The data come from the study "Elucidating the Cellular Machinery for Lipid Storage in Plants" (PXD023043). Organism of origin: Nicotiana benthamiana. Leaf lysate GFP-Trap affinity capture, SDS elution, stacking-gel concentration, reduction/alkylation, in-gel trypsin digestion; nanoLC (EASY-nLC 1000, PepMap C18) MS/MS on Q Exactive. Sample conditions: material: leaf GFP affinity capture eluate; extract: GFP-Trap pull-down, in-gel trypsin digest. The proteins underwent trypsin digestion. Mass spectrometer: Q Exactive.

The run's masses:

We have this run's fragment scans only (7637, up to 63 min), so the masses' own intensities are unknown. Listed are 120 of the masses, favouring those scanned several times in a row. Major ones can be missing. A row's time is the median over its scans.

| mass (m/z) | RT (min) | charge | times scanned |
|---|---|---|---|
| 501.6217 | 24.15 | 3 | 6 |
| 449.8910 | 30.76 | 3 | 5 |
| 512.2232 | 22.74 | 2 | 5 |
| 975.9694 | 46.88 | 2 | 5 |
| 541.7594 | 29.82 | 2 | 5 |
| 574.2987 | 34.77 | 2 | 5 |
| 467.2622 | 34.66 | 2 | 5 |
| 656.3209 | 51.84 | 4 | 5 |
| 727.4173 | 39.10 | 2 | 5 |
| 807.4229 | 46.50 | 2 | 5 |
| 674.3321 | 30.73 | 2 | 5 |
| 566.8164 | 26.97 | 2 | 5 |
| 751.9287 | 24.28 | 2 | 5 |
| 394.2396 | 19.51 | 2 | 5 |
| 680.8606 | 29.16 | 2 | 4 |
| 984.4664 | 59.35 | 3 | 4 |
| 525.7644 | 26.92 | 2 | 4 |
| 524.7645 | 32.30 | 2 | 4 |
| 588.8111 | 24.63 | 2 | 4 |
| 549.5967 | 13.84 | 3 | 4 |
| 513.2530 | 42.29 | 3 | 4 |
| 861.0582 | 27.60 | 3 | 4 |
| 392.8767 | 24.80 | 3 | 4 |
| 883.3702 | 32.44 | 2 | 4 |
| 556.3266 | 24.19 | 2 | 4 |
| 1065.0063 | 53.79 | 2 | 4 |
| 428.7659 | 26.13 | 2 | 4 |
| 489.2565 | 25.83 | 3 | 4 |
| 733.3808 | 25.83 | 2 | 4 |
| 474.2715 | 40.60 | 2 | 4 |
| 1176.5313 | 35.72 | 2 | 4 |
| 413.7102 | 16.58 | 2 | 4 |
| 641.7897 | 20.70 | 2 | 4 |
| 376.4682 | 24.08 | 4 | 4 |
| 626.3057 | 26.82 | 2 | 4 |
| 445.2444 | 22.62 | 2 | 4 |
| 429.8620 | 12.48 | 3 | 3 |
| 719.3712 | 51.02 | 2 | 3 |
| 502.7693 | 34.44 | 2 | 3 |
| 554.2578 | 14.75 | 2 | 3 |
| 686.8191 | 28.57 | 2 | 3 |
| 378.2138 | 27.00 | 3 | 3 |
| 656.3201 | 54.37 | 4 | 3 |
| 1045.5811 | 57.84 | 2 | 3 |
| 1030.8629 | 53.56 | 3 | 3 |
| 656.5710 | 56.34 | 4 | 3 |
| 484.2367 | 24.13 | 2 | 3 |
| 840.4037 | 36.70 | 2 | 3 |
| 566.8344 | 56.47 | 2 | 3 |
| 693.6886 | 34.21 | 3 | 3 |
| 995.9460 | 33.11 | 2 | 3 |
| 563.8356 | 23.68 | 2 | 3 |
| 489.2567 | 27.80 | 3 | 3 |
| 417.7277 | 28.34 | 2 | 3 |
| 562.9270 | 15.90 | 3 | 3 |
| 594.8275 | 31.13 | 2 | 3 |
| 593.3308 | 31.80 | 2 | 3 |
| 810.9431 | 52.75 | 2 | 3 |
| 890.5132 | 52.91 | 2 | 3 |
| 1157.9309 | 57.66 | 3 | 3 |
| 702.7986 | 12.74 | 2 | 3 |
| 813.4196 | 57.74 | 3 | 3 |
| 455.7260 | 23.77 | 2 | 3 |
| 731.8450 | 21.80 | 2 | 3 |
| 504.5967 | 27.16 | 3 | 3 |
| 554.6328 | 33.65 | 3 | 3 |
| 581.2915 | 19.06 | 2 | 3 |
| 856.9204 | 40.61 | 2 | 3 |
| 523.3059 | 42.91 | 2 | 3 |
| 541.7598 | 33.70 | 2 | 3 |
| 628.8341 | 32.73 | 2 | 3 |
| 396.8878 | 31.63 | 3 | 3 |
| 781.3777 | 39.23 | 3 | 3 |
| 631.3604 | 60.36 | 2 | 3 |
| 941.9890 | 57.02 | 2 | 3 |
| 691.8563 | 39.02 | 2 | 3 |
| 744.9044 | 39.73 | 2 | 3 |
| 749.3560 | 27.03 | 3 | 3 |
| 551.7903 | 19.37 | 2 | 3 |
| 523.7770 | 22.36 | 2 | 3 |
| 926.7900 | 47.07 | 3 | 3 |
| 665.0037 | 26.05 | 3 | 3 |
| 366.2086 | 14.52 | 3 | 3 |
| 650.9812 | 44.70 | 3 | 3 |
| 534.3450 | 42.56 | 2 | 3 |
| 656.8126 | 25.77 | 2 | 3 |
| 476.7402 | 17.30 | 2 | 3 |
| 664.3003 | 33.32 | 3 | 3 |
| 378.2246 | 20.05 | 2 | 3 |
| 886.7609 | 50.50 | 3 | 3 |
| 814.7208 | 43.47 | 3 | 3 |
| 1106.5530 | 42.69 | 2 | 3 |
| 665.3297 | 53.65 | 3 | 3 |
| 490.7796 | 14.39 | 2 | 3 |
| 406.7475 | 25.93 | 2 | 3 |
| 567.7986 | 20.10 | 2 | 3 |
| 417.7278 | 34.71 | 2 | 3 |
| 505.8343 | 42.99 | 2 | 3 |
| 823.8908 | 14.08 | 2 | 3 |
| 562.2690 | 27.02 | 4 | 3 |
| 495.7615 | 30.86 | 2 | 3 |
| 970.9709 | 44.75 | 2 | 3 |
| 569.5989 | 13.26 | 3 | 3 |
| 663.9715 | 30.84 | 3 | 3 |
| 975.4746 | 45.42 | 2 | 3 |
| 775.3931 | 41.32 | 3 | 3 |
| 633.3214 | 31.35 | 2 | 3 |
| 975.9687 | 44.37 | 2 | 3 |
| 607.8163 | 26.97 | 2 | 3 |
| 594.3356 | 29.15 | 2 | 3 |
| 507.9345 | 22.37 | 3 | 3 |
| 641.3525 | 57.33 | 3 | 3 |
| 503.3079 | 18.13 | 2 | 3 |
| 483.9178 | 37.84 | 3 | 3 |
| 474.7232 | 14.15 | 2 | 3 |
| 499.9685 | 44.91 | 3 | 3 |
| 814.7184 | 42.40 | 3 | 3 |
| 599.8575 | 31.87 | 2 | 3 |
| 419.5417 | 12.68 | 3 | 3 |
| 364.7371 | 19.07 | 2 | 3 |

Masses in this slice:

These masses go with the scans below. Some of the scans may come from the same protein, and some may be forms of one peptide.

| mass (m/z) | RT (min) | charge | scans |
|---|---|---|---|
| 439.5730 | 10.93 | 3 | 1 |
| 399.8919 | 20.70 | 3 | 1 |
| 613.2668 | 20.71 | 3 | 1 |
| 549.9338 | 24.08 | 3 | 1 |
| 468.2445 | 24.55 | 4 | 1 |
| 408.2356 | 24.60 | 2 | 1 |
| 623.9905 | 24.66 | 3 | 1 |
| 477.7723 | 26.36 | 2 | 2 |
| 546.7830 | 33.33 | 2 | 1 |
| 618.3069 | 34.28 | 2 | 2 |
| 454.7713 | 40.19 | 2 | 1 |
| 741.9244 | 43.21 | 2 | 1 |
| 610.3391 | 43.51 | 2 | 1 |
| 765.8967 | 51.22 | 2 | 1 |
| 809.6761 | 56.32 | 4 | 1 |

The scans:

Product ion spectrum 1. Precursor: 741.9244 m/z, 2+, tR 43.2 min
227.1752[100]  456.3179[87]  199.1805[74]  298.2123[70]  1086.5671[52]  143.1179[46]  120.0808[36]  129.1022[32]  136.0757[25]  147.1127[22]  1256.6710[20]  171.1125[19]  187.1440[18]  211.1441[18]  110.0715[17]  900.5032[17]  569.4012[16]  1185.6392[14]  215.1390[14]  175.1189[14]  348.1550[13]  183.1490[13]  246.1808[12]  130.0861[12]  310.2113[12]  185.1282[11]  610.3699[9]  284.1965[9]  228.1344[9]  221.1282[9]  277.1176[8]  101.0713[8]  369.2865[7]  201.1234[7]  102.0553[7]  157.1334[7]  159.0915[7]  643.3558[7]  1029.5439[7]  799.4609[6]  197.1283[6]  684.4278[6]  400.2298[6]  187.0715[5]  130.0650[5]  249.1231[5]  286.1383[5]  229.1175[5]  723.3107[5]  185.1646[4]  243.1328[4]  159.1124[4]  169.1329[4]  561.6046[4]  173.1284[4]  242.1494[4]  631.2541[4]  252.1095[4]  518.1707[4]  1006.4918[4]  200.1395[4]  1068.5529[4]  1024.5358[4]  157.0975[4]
Match: ILAVGETDDIPLVK
Certainty: 50%
Other contenders: LLAVGETDDIPLVK [50%]
The sequence fits with Ile and with Leu.
From: magnesium-protoporphyrin IX monomethyl ester (oxidative) cyclase (LOC104227011, A0A1U7WJK0, Nicotiana sylvestris)
Explained peaks (best match): 227.1752 [b2], 456.3179 [y4], 199.1805 [a2], 298.2123 [b3], 1086.5671 [y10], 143.1179 [int AV-CO], 129.1022 [y1-H2O], 147.1127 [y1], 1256.6710 [y12], 171.1125 [int AV], 211.1441 [int IP], 900.5032 [y8], 569.4012 [y5], 1185.6392 [y11], 183.1490 [int IP-CO], 246.1808 [y2], 130.0861 [y1-NH3], 310.2113 [int PLV], 185.1282 [int LA], 284.1965 [int LAV], 228.1344 [int AVG], 201.1234 [int DI-CO], 102.0553 [imm(E)], 157.1334 [int LA-CO], 1029.5439 [y9], 799.4609 [y7], 684.4278 [y6], 400.2298 [y7++], 187.0715 [int GE], 286.1383 [int VGE], 229.1175 [int DI], 1068.5529 [y10-H2O], 157.0975 [int VG]

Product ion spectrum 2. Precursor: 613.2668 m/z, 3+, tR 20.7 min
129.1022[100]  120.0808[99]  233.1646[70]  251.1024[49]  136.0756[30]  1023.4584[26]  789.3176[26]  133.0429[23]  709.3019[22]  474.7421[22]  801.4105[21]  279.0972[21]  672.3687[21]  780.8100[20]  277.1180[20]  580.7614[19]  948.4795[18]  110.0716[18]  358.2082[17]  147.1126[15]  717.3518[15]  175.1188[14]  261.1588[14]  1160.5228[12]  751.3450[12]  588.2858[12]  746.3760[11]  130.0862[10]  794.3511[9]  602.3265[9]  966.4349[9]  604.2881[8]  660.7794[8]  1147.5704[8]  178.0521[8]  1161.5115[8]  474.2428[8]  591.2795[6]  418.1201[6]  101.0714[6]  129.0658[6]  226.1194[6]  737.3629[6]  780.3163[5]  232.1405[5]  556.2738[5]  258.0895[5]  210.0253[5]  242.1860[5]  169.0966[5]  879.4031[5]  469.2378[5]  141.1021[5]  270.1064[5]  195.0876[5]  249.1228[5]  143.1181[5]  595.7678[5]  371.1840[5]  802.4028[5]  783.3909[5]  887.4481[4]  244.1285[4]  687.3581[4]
Match: FIC(+57.02)PC(+57.02)HGSQYNNQGR
Certainty: 99%
From: Cytochrome b6-f complex iron-sulfur subunit 1, chloroplastic (petC1, P30361, Nicotiana tabacum) (or a close relative)
Explained peaks: 120.0808 [imm(F)], 233.1646 [a2], 136.0756 [imm(Y)], 1023.4584 [y9], 789.3176 [y13++], 133.0429 [imm(C(cam))], 709.3019 [y12++], 780.8100 [y13-NH3++], 580.7614 [y10++], 110.0716 [imm(H)], 175.1188 [y1], 261.1588 [b2], 1160.5228 [y10], 751.3450 [y6], 588.2858 [y5], 966.4349 [y8], 660.7794 [y11++], 474.2428 [y4], 418.1201 [int C(+57.02)PC(+57.02)], 101.0714 [imm(Q)], 780.3163 [y13-H2O++], 232.1405 [y2], 258.0895 [int C(+57.02)P], 879.4031 [y7], 195.0876 [int HG]

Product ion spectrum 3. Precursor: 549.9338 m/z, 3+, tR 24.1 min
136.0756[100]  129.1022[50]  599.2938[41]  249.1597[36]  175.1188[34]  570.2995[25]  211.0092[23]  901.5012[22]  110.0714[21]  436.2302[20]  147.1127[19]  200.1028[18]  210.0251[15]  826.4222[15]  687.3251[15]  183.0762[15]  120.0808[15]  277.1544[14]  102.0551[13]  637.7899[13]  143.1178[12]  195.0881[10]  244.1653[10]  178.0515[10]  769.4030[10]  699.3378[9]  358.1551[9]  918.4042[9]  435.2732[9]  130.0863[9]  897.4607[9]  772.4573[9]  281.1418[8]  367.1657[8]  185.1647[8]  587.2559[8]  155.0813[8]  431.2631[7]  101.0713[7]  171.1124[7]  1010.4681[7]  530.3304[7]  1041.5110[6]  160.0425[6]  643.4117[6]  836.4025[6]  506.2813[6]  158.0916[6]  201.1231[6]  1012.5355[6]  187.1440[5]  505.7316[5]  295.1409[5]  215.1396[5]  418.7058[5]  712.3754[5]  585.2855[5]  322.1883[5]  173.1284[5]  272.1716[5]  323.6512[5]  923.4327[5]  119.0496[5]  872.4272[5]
Match: EDKPHGSAGGLYNFR
Certainty: 99%
From: Mannose-1-phosphate guanyltransferase alpha-B (LOC107773227, A0A1S3Y7B8, Nicotiana tabacum)
Explained peaks: 136.0756 [imm(Y)], 599.2938 [y4], 175.1188 [y1], 110.0714 [imm(H)], 436.2302 [y3], 826.4222 [y7], 120.0808 [imm(F)], 102.0551 [a1], 769.4030 [y6], 918.4042 [b10-H2O], 897.4607 [y8], 367.1657 [b7-H2O++], 1041.5110 [y10], 158.0916 [y1-NH3], 295.1409 [b5-H2O++], 712.3754 [y5], 322.1883 [y2], 323.6512 [b6-H2O++]

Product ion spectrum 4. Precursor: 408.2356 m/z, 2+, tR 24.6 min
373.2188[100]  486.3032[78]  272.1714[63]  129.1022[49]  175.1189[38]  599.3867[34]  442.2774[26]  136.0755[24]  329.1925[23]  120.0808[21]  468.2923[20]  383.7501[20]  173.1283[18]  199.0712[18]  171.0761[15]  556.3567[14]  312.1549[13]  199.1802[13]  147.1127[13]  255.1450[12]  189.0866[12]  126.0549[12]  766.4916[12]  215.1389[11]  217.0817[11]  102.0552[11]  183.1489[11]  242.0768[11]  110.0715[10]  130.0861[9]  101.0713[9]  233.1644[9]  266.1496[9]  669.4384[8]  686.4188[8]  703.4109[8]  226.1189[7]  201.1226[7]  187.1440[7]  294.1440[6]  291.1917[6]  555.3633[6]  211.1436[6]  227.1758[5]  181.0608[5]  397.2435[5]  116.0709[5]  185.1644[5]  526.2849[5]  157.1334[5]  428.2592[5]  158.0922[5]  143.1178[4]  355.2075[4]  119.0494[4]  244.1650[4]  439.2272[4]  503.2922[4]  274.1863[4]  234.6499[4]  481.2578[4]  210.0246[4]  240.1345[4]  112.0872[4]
Match: ESLLTPR
Certainty: 99%
From: magnesium-protoporphyrin IX monomethyl ester (oxidative) cyclase (LOC104227011, A0A1U7WJK0, Nicotiana sylvestris)
Explained peaks: 373.2188 [y3], 486.3032 [y4], 272.1714 [y2], 175.1189 [y1], 599.3867 [y5], 468.2923 [y4-H2O], 173.1283 [int SL-CO], 199.0712 [b2-H2O], 312.1549 [b3-H2O], 199.1802 [int LL-CO], 255.1450 [y2-NH3], 189.0866 [a2], 215.1389 [int LT], 217.0817 [b2], 102.0552 [a1], 686.4188 [y6], 201.1226 [int SL], 187.1440 [int LT-CO], 291.1917 [y5-H2O++], 227.1758 [int LL], 526.2849 [b5-H2O], 158.0922 [y1-NH3], 355.2075 [y3-H2O], 234.6499 [y4-H2O++], 112.0872 [imm(R-NH3)]

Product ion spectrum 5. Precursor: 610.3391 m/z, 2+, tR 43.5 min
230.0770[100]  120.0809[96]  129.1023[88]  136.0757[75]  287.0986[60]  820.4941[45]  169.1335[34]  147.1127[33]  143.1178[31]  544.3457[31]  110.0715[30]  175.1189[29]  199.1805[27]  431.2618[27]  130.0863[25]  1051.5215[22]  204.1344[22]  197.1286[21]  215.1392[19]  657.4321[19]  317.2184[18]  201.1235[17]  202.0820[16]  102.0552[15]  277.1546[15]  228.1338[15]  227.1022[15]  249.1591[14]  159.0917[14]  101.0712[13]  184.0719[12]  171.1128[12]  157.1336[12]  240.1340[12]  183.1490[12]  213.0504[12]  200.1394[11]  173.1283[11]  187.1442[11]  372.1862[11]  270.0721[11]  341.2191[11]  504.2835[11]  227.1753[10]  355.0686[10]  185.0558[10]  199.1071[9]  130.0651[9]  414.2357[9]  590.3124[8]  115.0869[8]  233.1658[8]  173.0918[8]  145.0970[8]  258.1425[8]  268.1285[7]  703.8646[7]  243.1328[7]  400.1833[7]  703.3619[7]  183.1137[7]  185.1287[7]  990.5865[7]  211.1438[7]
Match: NDGIYIINLGK
Certainty: 99%
From: Small ribosomal subunit protein uS2 (LOC104237409, A0A1U7XTQ8, Nicotiana sylvestris)
Explained peaks: 230.0770 [b2], 129.1023 [y1-H2O], 136.0757 [imm(Y)], 287.0986 [b3], 820.4941 [y7], 147.1127 [y1], 544.3457 [y5], 431.2618 [y4], 130.0863 [y1-NH3], 204.1344 [y2], 657.4321 [y6], 317.2184 [y3], 202.0820 [a2], 213.0504 [b2-NH3], 372.1862 [a4], 270.0721 [b3-NH3], 341.2191 [int IIN], 504.2835 [int YIIN], 414.2357 [y4-NH3], 400.1833 [b4]

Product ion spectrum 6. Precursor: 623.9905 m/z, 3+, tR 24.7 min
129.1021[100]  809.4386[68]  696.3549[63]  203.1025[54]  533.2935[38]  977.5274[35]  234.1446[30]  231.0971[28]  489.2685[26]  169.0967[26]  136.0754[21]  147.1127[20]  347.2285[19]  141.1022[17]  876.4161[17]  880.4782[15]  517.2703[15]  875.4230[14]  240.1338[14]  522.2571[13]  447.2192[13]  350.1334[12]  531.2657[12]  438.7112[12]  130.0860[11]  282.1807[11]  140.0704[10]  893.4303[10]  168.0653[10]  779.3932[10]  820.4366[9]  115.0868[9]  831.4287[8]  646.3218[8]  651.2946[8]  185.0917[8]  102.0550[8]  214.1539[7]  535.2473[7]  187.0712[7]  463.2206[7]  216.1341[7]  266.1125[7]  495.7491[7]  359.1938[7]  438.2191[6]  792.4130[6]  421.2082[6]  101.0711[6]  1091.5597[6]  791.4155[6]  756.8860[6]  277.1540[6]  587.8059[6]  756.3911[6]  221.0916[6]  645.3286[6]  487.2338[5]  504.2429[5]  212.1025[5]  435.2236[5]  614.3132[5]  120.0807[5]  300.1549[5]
Match: TEKYEKNPALYGELSK
Certainty: 99%
From: Carbonic anhydrase, chloroplastic (P27141, Nicotiana tabacum)
Explained peaks: 129.1021 [y1-H2O], 809.4386 [y7], 696.3549 [y6], 203.1025 [a2], 533.2935 [y5], 977.5274 [y9], 234.1446 [y2], 231.0971 [b2], 489.2685 [y9++], 169.0967 [int PA], 136.0754 [imm(Y)], 147.1127 [y1], 347.2285 [y3], 141.1022 [int PA-CO], 876.4161 [b7-NH3], 880.4782 [y8], 875.4230 [b7-H2O], 522.2571 [b4], 447.2192 [b7++], 350.1334 [int YGE], 531.2657 [b9++], 438.7112 [b7-NH3++], 130.0860 [y1-NH3], 282.1807 [int PAL], 893.4303 [b7], 779.3932 [b6], 820.4366 [y14++], 651.2946 [b5], 102.0550 [imm(E)], 535.2473 [int YEKN], 187.0712 [int GE], 463.2206 [int LYGE], 216.1341 [y2-H2O], 495.7491 [b8++], 359.1938 [b3], 438.2191 [b7-H2O++], 792.4130 [y7-NH3], 421.2082 [int EKY], 1091.5597 [y10], 756.8860 [y13++ iso1], 277.1540 [int LY], 587.8059 [b10++], 756.3911 [y13++], 221.0916 [int YG], 487.2338 [b8-NH3++], 504.2429 [b4-H2O], 212.1025 [int NP], 300.1549 [int GEL]

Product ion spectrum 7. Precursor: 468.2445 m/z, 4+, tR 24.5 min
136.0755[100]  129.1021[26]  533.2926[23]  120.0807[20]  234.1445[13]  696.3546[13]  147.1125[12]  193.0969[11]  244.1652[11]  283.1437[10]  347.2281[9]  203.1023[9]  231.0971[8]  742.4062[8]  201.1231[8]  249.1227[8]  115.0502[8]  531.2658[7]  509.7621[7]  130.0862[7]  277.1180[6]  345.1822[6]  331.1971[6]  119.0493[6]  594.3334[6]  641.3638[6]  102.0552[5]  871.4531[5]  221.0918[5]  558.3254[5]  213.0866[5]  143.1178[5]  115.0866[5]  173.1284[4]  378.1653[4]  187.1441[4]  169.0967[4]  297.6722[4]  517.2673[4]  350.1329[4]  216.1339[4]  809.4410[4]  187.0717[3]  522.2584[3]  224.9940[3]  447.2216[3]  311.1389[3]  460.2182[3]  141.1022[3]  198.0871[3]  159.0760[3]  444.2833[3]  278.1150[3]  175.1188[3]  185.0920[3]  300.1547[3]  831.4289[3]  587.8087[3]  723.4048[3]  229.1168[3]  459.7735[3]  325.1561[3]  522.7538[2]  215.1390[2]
Same neutral mass as scan 6, at another charge and at about the same time. Shared peaks include that scan's b9++, b10++, y1, y2, y3, y5, y6 and y7.
Match: TEKYEKNPALYGELSK
Certainty: 99%
From: Carbonic anhydrase, chloroplastic (P27141, Nicotiana tabacum)
Explained peaks: 136.0755 [imm(Y)], 129.1021 [y1-H2O], 533.2926 [y5], 234.1445 [y2], 696.3546 [y6], 147.1125 [y1], 193.0969 [int YG-CO], 347.2281 [y3], 203.1023 [a2], 231.0971 [b2], 201.1231 [int LS], 531.2658 [b9++], 130.0862 [y1-NH3], 331.1971 [a3], 102.0552 [imm(E)], 221.0918 [int YG], 213.0866 [b2-H2O], 173.1284 [int LS-CO], 169.0967 [int PA], 350.1329 [int YGE], 216.1339 [y2-H2O], 809.4410 [y7], 187.0717 [int GE], 522.2584 [b4], 447.2216 [b7++], 141.1022 [int PA-CO], 159.0760 [int GE-CO], 300.1547 [int GEL], 587.8087 [b10++], 522.7538 [b9-NH3++]

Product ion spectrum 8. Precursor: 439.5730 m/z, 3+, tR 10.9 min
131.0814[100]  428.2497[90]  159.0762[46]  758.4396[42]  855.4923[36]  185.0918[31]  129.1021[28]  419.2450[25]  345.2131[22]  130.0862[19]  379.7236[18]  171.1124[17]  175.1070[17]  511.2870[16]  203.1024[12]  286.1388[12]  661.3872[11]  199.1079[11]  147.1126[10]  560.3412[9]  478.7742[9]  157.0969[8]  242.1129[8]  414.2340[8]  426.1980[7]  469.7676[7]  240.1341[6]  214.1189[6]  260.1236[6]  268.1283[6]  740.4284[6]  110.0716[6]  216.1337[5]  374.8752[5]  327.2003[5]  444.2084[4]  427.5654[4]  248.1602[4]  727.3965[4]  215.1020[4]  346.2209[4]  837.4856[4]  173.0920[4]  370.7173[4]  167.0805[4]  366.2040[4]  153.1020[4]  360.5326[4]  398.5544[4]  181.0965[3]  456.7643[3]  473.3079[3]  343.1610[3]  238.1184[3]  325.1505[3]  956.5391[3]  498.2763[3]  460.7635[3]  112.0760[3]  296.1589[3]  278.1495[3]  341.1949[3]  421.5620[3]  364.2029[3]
Match: SATTTPPTSKPTK
Certainty: 99%
From: magnesium-protoporphyrin IX monomethyl ester (oxidative) cyclase (LOC104227011, A0A1U7WJK0, Nicotiana sylvestris)
Explained peaks: 131.0814 [a2], 428.2497 [y8++], 159.0762 [b2], 758.4396 [y7], 855.4923 [y8], 185.0918 [int TT-H2O], 129.1021 [y1-H2O], 419.2450 [y8-H2O++], 345.2131 [y3], 130.0862 [y1-NH3], 379.7236 [y7++], 171.1124 [int TP-CO], 175.1070 [int TT-CO], 511.2870 [int PPTSK], 203.1024 [int TT], 286.1388 [int PTS], 661.3872 [y6], 199.1079 [int TP], 147.1126 [y1], 560.3412 [y5], 478.7742 [y9++], 242.1129 [b3-H2O], 414.2340 [int PTSK], 469.7676 [y9-H2O++], 260.1236 [b3], 268.1283 [int PTS-H2O], 740.4284 [y7-H2O], 216.1337 [int SK], 327.2003 [y3-H2O], 444.2084 [b5-H2O], 248.1602 [y2], 837.4856 [y8-H2O], 173.0920 [int AT], 370.7173 [y7-H2O++], 181.0965 [int TP-H2O], 473.3079 [y4], 343.1610 [b4-H2O], 956.5391 [y9], 296.1589 [int TPP], 278.1495 [int TPP-H2O]

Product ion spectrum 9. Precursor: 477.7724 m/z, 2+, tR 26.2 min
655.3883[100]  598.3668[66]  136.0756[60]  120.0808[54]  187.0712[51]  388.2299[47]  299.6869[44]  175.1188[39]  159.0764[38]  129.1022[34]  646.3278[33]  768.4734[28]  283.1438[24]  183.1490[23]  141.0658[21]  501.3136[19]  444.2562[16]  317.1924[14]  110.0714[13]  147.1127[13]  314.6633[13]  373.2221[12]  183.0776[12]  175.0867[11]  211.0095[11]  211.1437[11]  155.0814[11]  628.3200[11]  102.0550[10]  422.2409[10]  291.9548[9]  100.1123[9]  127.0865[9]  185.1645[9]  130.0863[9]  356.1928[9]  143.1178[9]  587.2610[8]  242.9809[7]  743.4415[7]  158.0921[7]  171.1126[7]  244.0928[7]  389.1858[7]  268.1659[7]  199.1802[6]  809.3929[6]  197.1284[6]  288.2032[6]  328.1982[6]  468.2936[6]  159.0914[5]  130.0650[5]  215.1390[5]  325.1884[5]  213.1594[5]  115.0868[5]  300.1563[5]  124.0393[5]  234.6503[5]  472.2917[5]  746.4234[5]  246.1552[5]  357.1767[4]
Match: GELGPIAAAR
Certainty: 99%
From: Carbonic anhydrase, chloroplastic (P27141, Nicotiana tabacum)
Explained peaks: 655.3883 [y7], 598.3668 [y6], 187.0712 [b2], 388.2299 [y4], 299.6869 [y6++], 175.1188 [y1], 159.0764 [a2], 768.4734 [y8], 183.1490 [int PI-CO], 501.3136 [y5], 317.1924 [y3], 211.1437 [int PI], 155.0814 [int GP], 102.0550 [imm(E)], 127.0865 [int GP-CO], 143.1178 [int LG-CO], 158.0921 [y1-NH3], 171.1126 [int LG], 268.1659 [int LGP], 328.1982 [y7++], 300.1563 [b3], 246.1552 [y2], 357.1767 [b4]

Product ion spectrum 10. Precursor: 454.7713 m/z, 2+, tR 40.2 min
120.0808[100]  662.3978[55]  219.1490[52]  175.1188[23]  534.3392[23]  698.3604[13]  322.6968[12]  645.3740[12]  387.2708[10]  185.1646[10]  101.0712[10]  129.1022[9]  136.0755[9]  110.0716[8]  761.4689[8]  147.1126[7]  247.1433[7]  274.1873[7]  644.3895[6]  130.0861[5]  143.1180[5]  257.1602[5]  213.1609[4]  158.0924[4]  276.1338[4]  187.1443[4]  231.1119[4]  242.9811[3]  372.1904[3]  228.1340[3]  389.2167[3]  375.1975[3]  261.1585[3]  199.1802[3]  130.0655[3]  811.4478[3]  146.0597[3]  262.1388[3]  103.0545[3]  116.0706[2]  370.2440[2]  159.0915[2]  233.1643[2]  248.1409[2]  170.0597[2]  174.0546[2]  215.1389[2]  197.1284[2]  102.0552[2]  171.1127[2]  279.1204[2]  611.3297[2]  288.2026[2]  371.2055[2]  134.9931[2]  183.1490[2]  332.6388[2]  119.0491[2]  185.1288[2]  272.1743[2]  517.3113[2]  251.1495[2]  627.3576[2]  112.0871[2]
Match: FVQFLVR
Certainty: 99%
From: Importin subunit alpha (LOC104230559, A0A1U7X496, Nicotiana sylvestris)
Explained peaks: 120.0808 [imm(F)], 662.3978 [y5], 219.1490 [a2], 175.1188 [y1], 534.3392 [y4], 645.3740 [y5-NH3], 387.2708 [y3], 185.1646 [int LV-CO], 101.0712 [imm(Q)], 761.4689 [y6], 247.1433 [b2], 274.1873 [y2], 257.1602 [y2-NH3], 213.1609 [int LV], 158.0924 [y1-NH3], 276.1338 [int QF], 228.1340 [int VQ], 389.2167 [int QFL], 261.1585 [int FL], 370.2440 [y3-NH3], 233.1643 [int FL-CO], 248.1409 [int QF-CO], 517.3113 [y4-NH3], 112.0871 [imm(R-NH3)]

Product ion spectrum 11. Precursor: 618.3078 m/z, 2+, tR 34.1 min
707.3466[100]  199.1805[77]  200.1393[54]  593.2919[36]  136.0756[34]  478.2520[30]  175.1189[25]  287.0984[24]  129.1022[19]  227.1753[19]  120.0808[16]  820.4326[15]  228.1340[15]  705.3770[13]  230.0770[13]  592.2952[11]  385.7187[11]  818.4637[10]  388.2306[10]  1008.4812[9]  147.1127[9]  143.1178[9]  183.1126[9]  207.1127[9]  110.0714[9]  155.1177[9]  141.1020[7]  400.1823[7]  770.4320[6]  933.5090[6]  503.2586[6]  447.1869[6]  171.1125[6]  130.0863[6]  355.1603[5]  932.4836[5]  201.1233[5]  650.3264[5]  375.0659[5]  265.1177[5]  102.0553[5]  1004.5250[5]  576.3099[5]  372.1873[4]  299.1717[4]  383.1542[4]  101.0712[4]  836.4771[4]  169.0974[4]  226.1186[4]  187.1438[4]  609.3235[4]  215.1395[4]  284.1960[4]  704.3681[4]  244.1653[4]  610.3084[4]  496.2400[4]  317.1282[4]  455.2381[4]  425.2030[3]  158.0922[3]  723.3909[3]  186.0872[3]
Match: NIANMVPAYDK
Certainty: 99%
From: Carbonic anhydrase, chloroplastic (P27141, Nicotiana tabacum)
Explained peaks: 200.1393 [a2], 593.2919 [y5], 136.0756 [imm(Y)], 129.1022 [y1-H2O], 228.1340 [b2], 1008.4812 [y9], 147.1127 [y1], 447.1869 [int PAYD], 130.0863 [y1-NH3], 299.1717 [b3], 496.2400 [y4], 317.1282 [int ANM], 425.2030 [y3]

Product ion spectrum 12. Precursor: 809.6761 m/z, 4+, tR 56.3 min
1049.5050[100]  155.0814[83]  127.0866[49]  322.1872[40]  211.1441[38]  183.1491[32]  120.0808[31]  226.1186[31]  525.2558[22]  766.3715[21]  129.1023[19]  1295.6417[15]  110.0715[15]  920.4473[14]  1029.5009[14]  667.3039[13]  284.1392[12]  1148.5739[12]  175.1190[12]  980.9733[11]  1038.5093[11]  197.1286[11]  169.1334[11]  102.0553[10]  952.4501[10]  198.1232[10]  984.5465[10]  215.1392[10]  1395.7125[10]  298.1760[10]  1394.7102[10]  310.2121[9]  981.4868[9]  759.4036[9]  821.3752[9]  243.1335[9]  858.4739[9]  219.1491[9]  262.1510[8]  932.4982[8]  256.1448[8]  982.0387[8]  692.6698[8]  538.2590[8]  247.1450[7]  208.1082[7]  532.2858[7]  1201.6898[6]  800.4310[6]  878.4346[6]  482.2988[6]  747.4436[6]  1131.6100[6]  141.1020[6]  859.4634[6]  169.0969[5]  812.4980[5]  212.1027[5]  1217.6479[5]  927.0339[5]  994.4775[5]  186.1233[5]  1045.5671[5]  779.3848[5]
Match: GPAPLSLALAHADIDDGKVVFVPWVETDFR
Certainty: 90%
From: Cytochrome b6-f complex iron-sulfur subunit 1, chloroplastic (petC1, P30361, Nicotiana tabacum) (or a close relative)
Explained peaks: 1049.5050 [y8], 155.0814 [b2], 127.0866 [a2], 322.1872 [y2], 211.1441 [int PL], 183.1491 [int PL-CO], 120.0808 [imm(F)], 226.1186 [b3], 525.2558 [y8++], 766.3715 [y6], 1295.6417 [y10], 110.0715 [imm(H)], 667.3039 [y5], 284.1392 [int PW], 1148.5739 [y9], 175.1190 [y1], 197.1286 [int VP], 169.1334 [int VP-CO], 102.0553 [imm(E)], 952.4501 [y7], 198.1232 [a3], 1395.7125 [y11 iso1], 298.1760 [int PLS], 1394.7102 [y11], 219.1491 [int VF-CO], 256.1448 [int PW-CO], 538.2590 [y4], 247.1450 [int VF], 208.1082 [b3-H2O], 482.2988 [int PLSLA], 141.1020 [int PA-CO], 169.0969 [int PA], 186.1233 [int GK]

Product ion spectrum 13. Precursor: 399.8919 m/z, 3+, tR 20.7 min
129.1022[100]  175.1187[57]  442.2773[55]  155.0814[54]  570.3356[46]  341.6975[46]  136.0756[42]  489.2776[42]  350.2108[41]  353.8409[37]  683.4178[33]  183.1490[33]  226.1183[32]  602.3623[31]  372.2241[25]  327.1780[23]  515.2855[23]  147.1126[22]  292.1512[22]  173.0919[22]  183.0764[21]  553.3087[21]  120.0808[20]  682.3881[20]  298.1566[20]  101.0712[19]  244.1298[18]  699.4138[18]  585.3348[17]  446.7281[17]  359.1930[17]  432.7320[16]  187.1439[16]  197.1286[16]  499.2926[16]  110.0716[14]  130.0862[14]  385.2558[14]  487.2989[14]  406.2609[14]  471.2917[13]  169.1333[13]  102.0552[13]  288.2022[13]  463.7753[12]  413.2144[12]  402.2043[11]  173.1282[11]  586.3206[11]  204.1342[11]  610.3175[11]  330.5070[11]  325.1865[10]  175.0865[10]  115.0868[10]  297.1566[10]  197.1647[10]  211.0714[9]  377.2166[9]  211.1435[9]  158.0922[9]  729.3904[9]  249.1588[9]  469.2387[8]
Match: EAADKIQGPLR
Certainty: 99%
From: magnesium-protoporphyrin IX monomethyl ester (oxidative) cyclase (LOC104227011, A0A1U7WJK0, Nicotiana sylvestris)
Explained peaks: 175.1187 [y1], 442.2773 [y4], 570.3356 [y5], 683.4178 [y6], 173.0919 [a2], 183.0764 [b2-H2O], 553.3087 [y5-NH3], 101.0712 [imm(Q)], 244.1298 [a3], 446.7281 [b9-H2O++], 499.2926 [y9++], 385.2558 [y3], 406.2609 [y7++], 102.0552 [a1], 288.2022 [y2], 463.7753 [y8++], 610.3175 [b6-H2O], 158.0922 [y1-NH3]

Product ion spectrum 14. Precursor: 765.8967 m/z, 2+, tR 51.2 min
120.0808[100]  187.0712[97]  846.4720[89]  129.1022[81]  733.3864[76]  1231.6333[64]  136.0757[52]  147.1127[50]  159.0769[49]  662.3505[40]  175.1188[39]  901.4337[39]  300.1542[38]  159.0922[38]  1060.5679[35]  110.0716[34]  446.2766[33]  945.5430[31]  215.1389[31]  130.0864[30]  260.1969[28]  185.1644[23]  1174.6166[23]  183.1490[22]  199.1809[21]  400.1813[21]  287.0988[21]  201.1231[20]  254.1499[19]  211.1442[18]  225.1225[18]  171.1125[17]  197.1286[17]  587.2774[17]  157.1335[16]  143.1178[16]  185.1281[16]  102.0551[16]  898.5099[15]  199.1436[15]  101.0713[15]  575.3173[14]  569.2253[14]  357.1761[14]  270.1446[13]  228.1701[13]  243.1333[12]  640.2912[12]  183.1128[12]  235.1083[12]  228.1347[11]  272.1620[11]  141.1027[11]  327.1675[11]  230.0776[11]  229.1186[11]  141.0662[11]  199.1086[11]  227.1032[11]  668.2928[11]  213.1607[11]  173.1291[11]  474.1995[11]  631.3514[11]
Match: DALGNDVIASEWLK
Certainty: 99%
From: Cytochrome b6-f complex iron-sulfur subunit 1, chloroplastic (petC1, P30361, Nicotiana tabacum) (or a close relative)
Explained peaks: 187.0712 [b2], 846.4720 [y7], 129.1022 [y1-H2O], 733.3864 [y6], 1231.6333 [y11], 147.1127 [y1], 159.0769 [a2], 662.3505 [y5], 300.1542 [b3], 159.0922 [imm(W)], 1060.5679 [y9], 446.2766 [y3], 945.5430 [y8], 130.0864 [y1-NH3], 260.1969 [y2], 185.1644 [int VI-CO], 1174.6166 [y10], 400.1813 [int LGND], 287.0988 [int GND], 171.1125 [int LG], 157.1335 [int AL-CO], 143.1178 [int LG-CO], 185.1281 [int AL], 102.0551 [imm(E)], 575.3173 [y4], 569.2253 [b6-NH3], 357.1761 [b4], 272.1620 [a3], 230.0776 [int ND], 668.2928 [b7-NH3], 213.1607 [int VI], 474.1995 [int ASEW]

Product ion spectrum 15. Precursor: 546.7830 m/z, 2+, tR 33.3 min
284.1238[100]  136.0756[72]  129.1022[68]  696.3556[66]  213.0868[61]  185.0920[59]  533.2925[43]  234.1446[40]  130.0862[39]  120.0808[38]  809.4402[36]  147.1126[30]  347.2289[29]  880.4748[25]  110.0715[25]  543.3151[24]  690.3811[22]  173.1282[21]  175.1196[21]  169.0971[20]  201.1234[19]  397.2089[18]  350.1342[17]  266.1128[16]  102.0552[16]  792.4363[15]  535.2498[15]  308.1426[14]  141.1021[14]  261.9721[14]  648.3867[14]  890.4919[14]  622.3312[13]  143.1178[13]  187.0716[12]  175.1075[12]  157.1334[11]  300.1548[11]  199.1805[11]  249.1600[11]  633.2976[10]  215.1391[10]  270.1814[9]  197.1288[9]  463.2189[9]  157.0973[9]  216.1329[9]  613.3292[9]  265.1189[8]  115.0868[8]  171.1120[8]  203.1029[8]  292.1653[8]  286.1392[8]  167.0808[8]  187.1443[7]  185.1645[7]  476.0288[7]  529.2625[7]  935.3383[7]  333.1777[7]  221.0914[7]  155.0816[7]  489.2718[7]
Compared with scan 7, this peptide measures about 777.40 Da lighter. The peaks in common include that scan's y1, y2, y3, y5, y6 and y7.
Match: N(+0.98)PALYGELSK
Certainty: 99%
From: Carbonic anhydrase, chloroplastic (P27141, Nicotiana tabacum)
Explained peaks: 284.1238 [b3], 136.0756 [imm(Y)], 129.1022 [y1-H2O], 696.3556 [y6], 213.0868 [b2], 185.0920 [a2], 533.2925 [y5], 234.1446 [y2], 130.0862 [y1-NH3], 809.4402 [y7], 147.1126 [y1], 347.2289 [y3], 880.4748 [y8], 173.1282 [int LS-CO], 169.0971 [int PA], 201.1234 [int LS], 397.2089 [b4], 350.1342 [int YGE], 266.1128 [b3-H2O], 102.0552 [imm(E)], 141.1021 [int PA-CO], 187.0716 [int GE], 300.1548 [int GEL], 463.2189 [int LYGE], 216.1329 [y2-H2O], 221.0914 [int YG], 489.2718 [y9++]

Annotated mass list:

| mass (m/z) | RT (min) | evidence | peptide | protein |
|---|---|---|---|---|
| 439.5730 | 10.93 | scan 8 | SATTTPPTSKPTK | magnesium-protoporphyrin IX monomethyl ester (oxidative) cyclase (A0A1U7WJK0) |
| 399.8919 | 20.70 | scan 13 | EAADKIQGPLR | magnesium-protoporphyrin IX monomethyl ester (oxidative) cyclase (A0A1U7WJK0) |
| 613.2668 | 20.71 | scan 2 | FIC(+57.02)PC(+57.02)HGSQYNNQGR | petC1 (or a close relative) |
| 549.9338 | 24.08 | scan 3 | EDKPHGSAGGLYNFR | Mannose-1-phosphate guanyltransferase alpha-B (A0A1S3Y7B8) |
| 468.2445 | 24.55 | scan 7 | TEKYEKNPALYGELSK | Carbonic anhydrase, chloroplastic (P27141) |
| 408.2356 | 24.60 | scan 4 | ESLLTPR | magnesium-protoporphyrin IX monomethyl ester (oxidative) cyclase (A0A1U7WJK0) |
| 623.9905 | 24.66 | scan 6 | TEKYEKNPALYGELSK | Carbonic anhydrase, chloroplastic (P27141) |
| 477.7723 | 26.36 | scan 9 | GELGPIAAAR | Carbonic anhydrase, chloroplastic (P27141) |
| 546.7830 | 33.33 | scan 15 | N(+0.98)PALYGELSK | Carbonic anhydrase, chloroplastic (P27141) |
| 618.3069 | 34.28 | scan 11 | NIANMVPAYDK | Carbonic anhydrase, chloroplastic (P27141) |
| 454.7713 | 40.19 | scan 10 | FVQFLVR | Importin subunit alpha (A0A1U7X496) |
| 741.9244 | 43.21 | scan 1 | ILAVGETDDIPLVK (I or L uncertain) | magnesium-protoporphyrin IX monomethyl ester (oxidative) cyclase (A0A1U7WJK0) |
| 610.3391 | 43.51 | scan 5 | NDGIYIINLGK | Small ribosomal subunit protein uS2 (A0A1U7XTQ8) |
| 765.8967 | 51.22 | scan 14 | DALGNDVIASEWLK | petC1 (or a close relative) |
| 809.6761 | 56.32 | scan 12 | GPAPLSLALAHADIDDGKVVFVPWVETDFR | petC1 (or a close relative) |

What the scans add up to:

- Scans 1, 4, 8 and 13: 4 peptides of magnesium-protoporphyrin IX monomethyl ester (oxidative) cyclase (LOC104227011, A0A1U7WJK0, Nicotiana sylvestris). These scans cover residues 37-49, 58-64, 114-124 and 351-364 of its 404 residues.
- Scans 2, 12 and 14: 3 peptides of Cytochrome b6-f complex iron-sulfur subunit 1, chloroplastic (petC1, P30361, Nicotiana tabacum). These scans cover residues 107-120, 173-187 and 191-220 of its 228 residues. Each could also come from a close relative.
- Scans 6, 7, 9, 11 and 15: 4 peptides of Carbonic anhydrase, chloroplastic (P27141, Nicotiana tabacum). These scans cover residues 85-94, 126-141 and 175-185 of its 321 residues.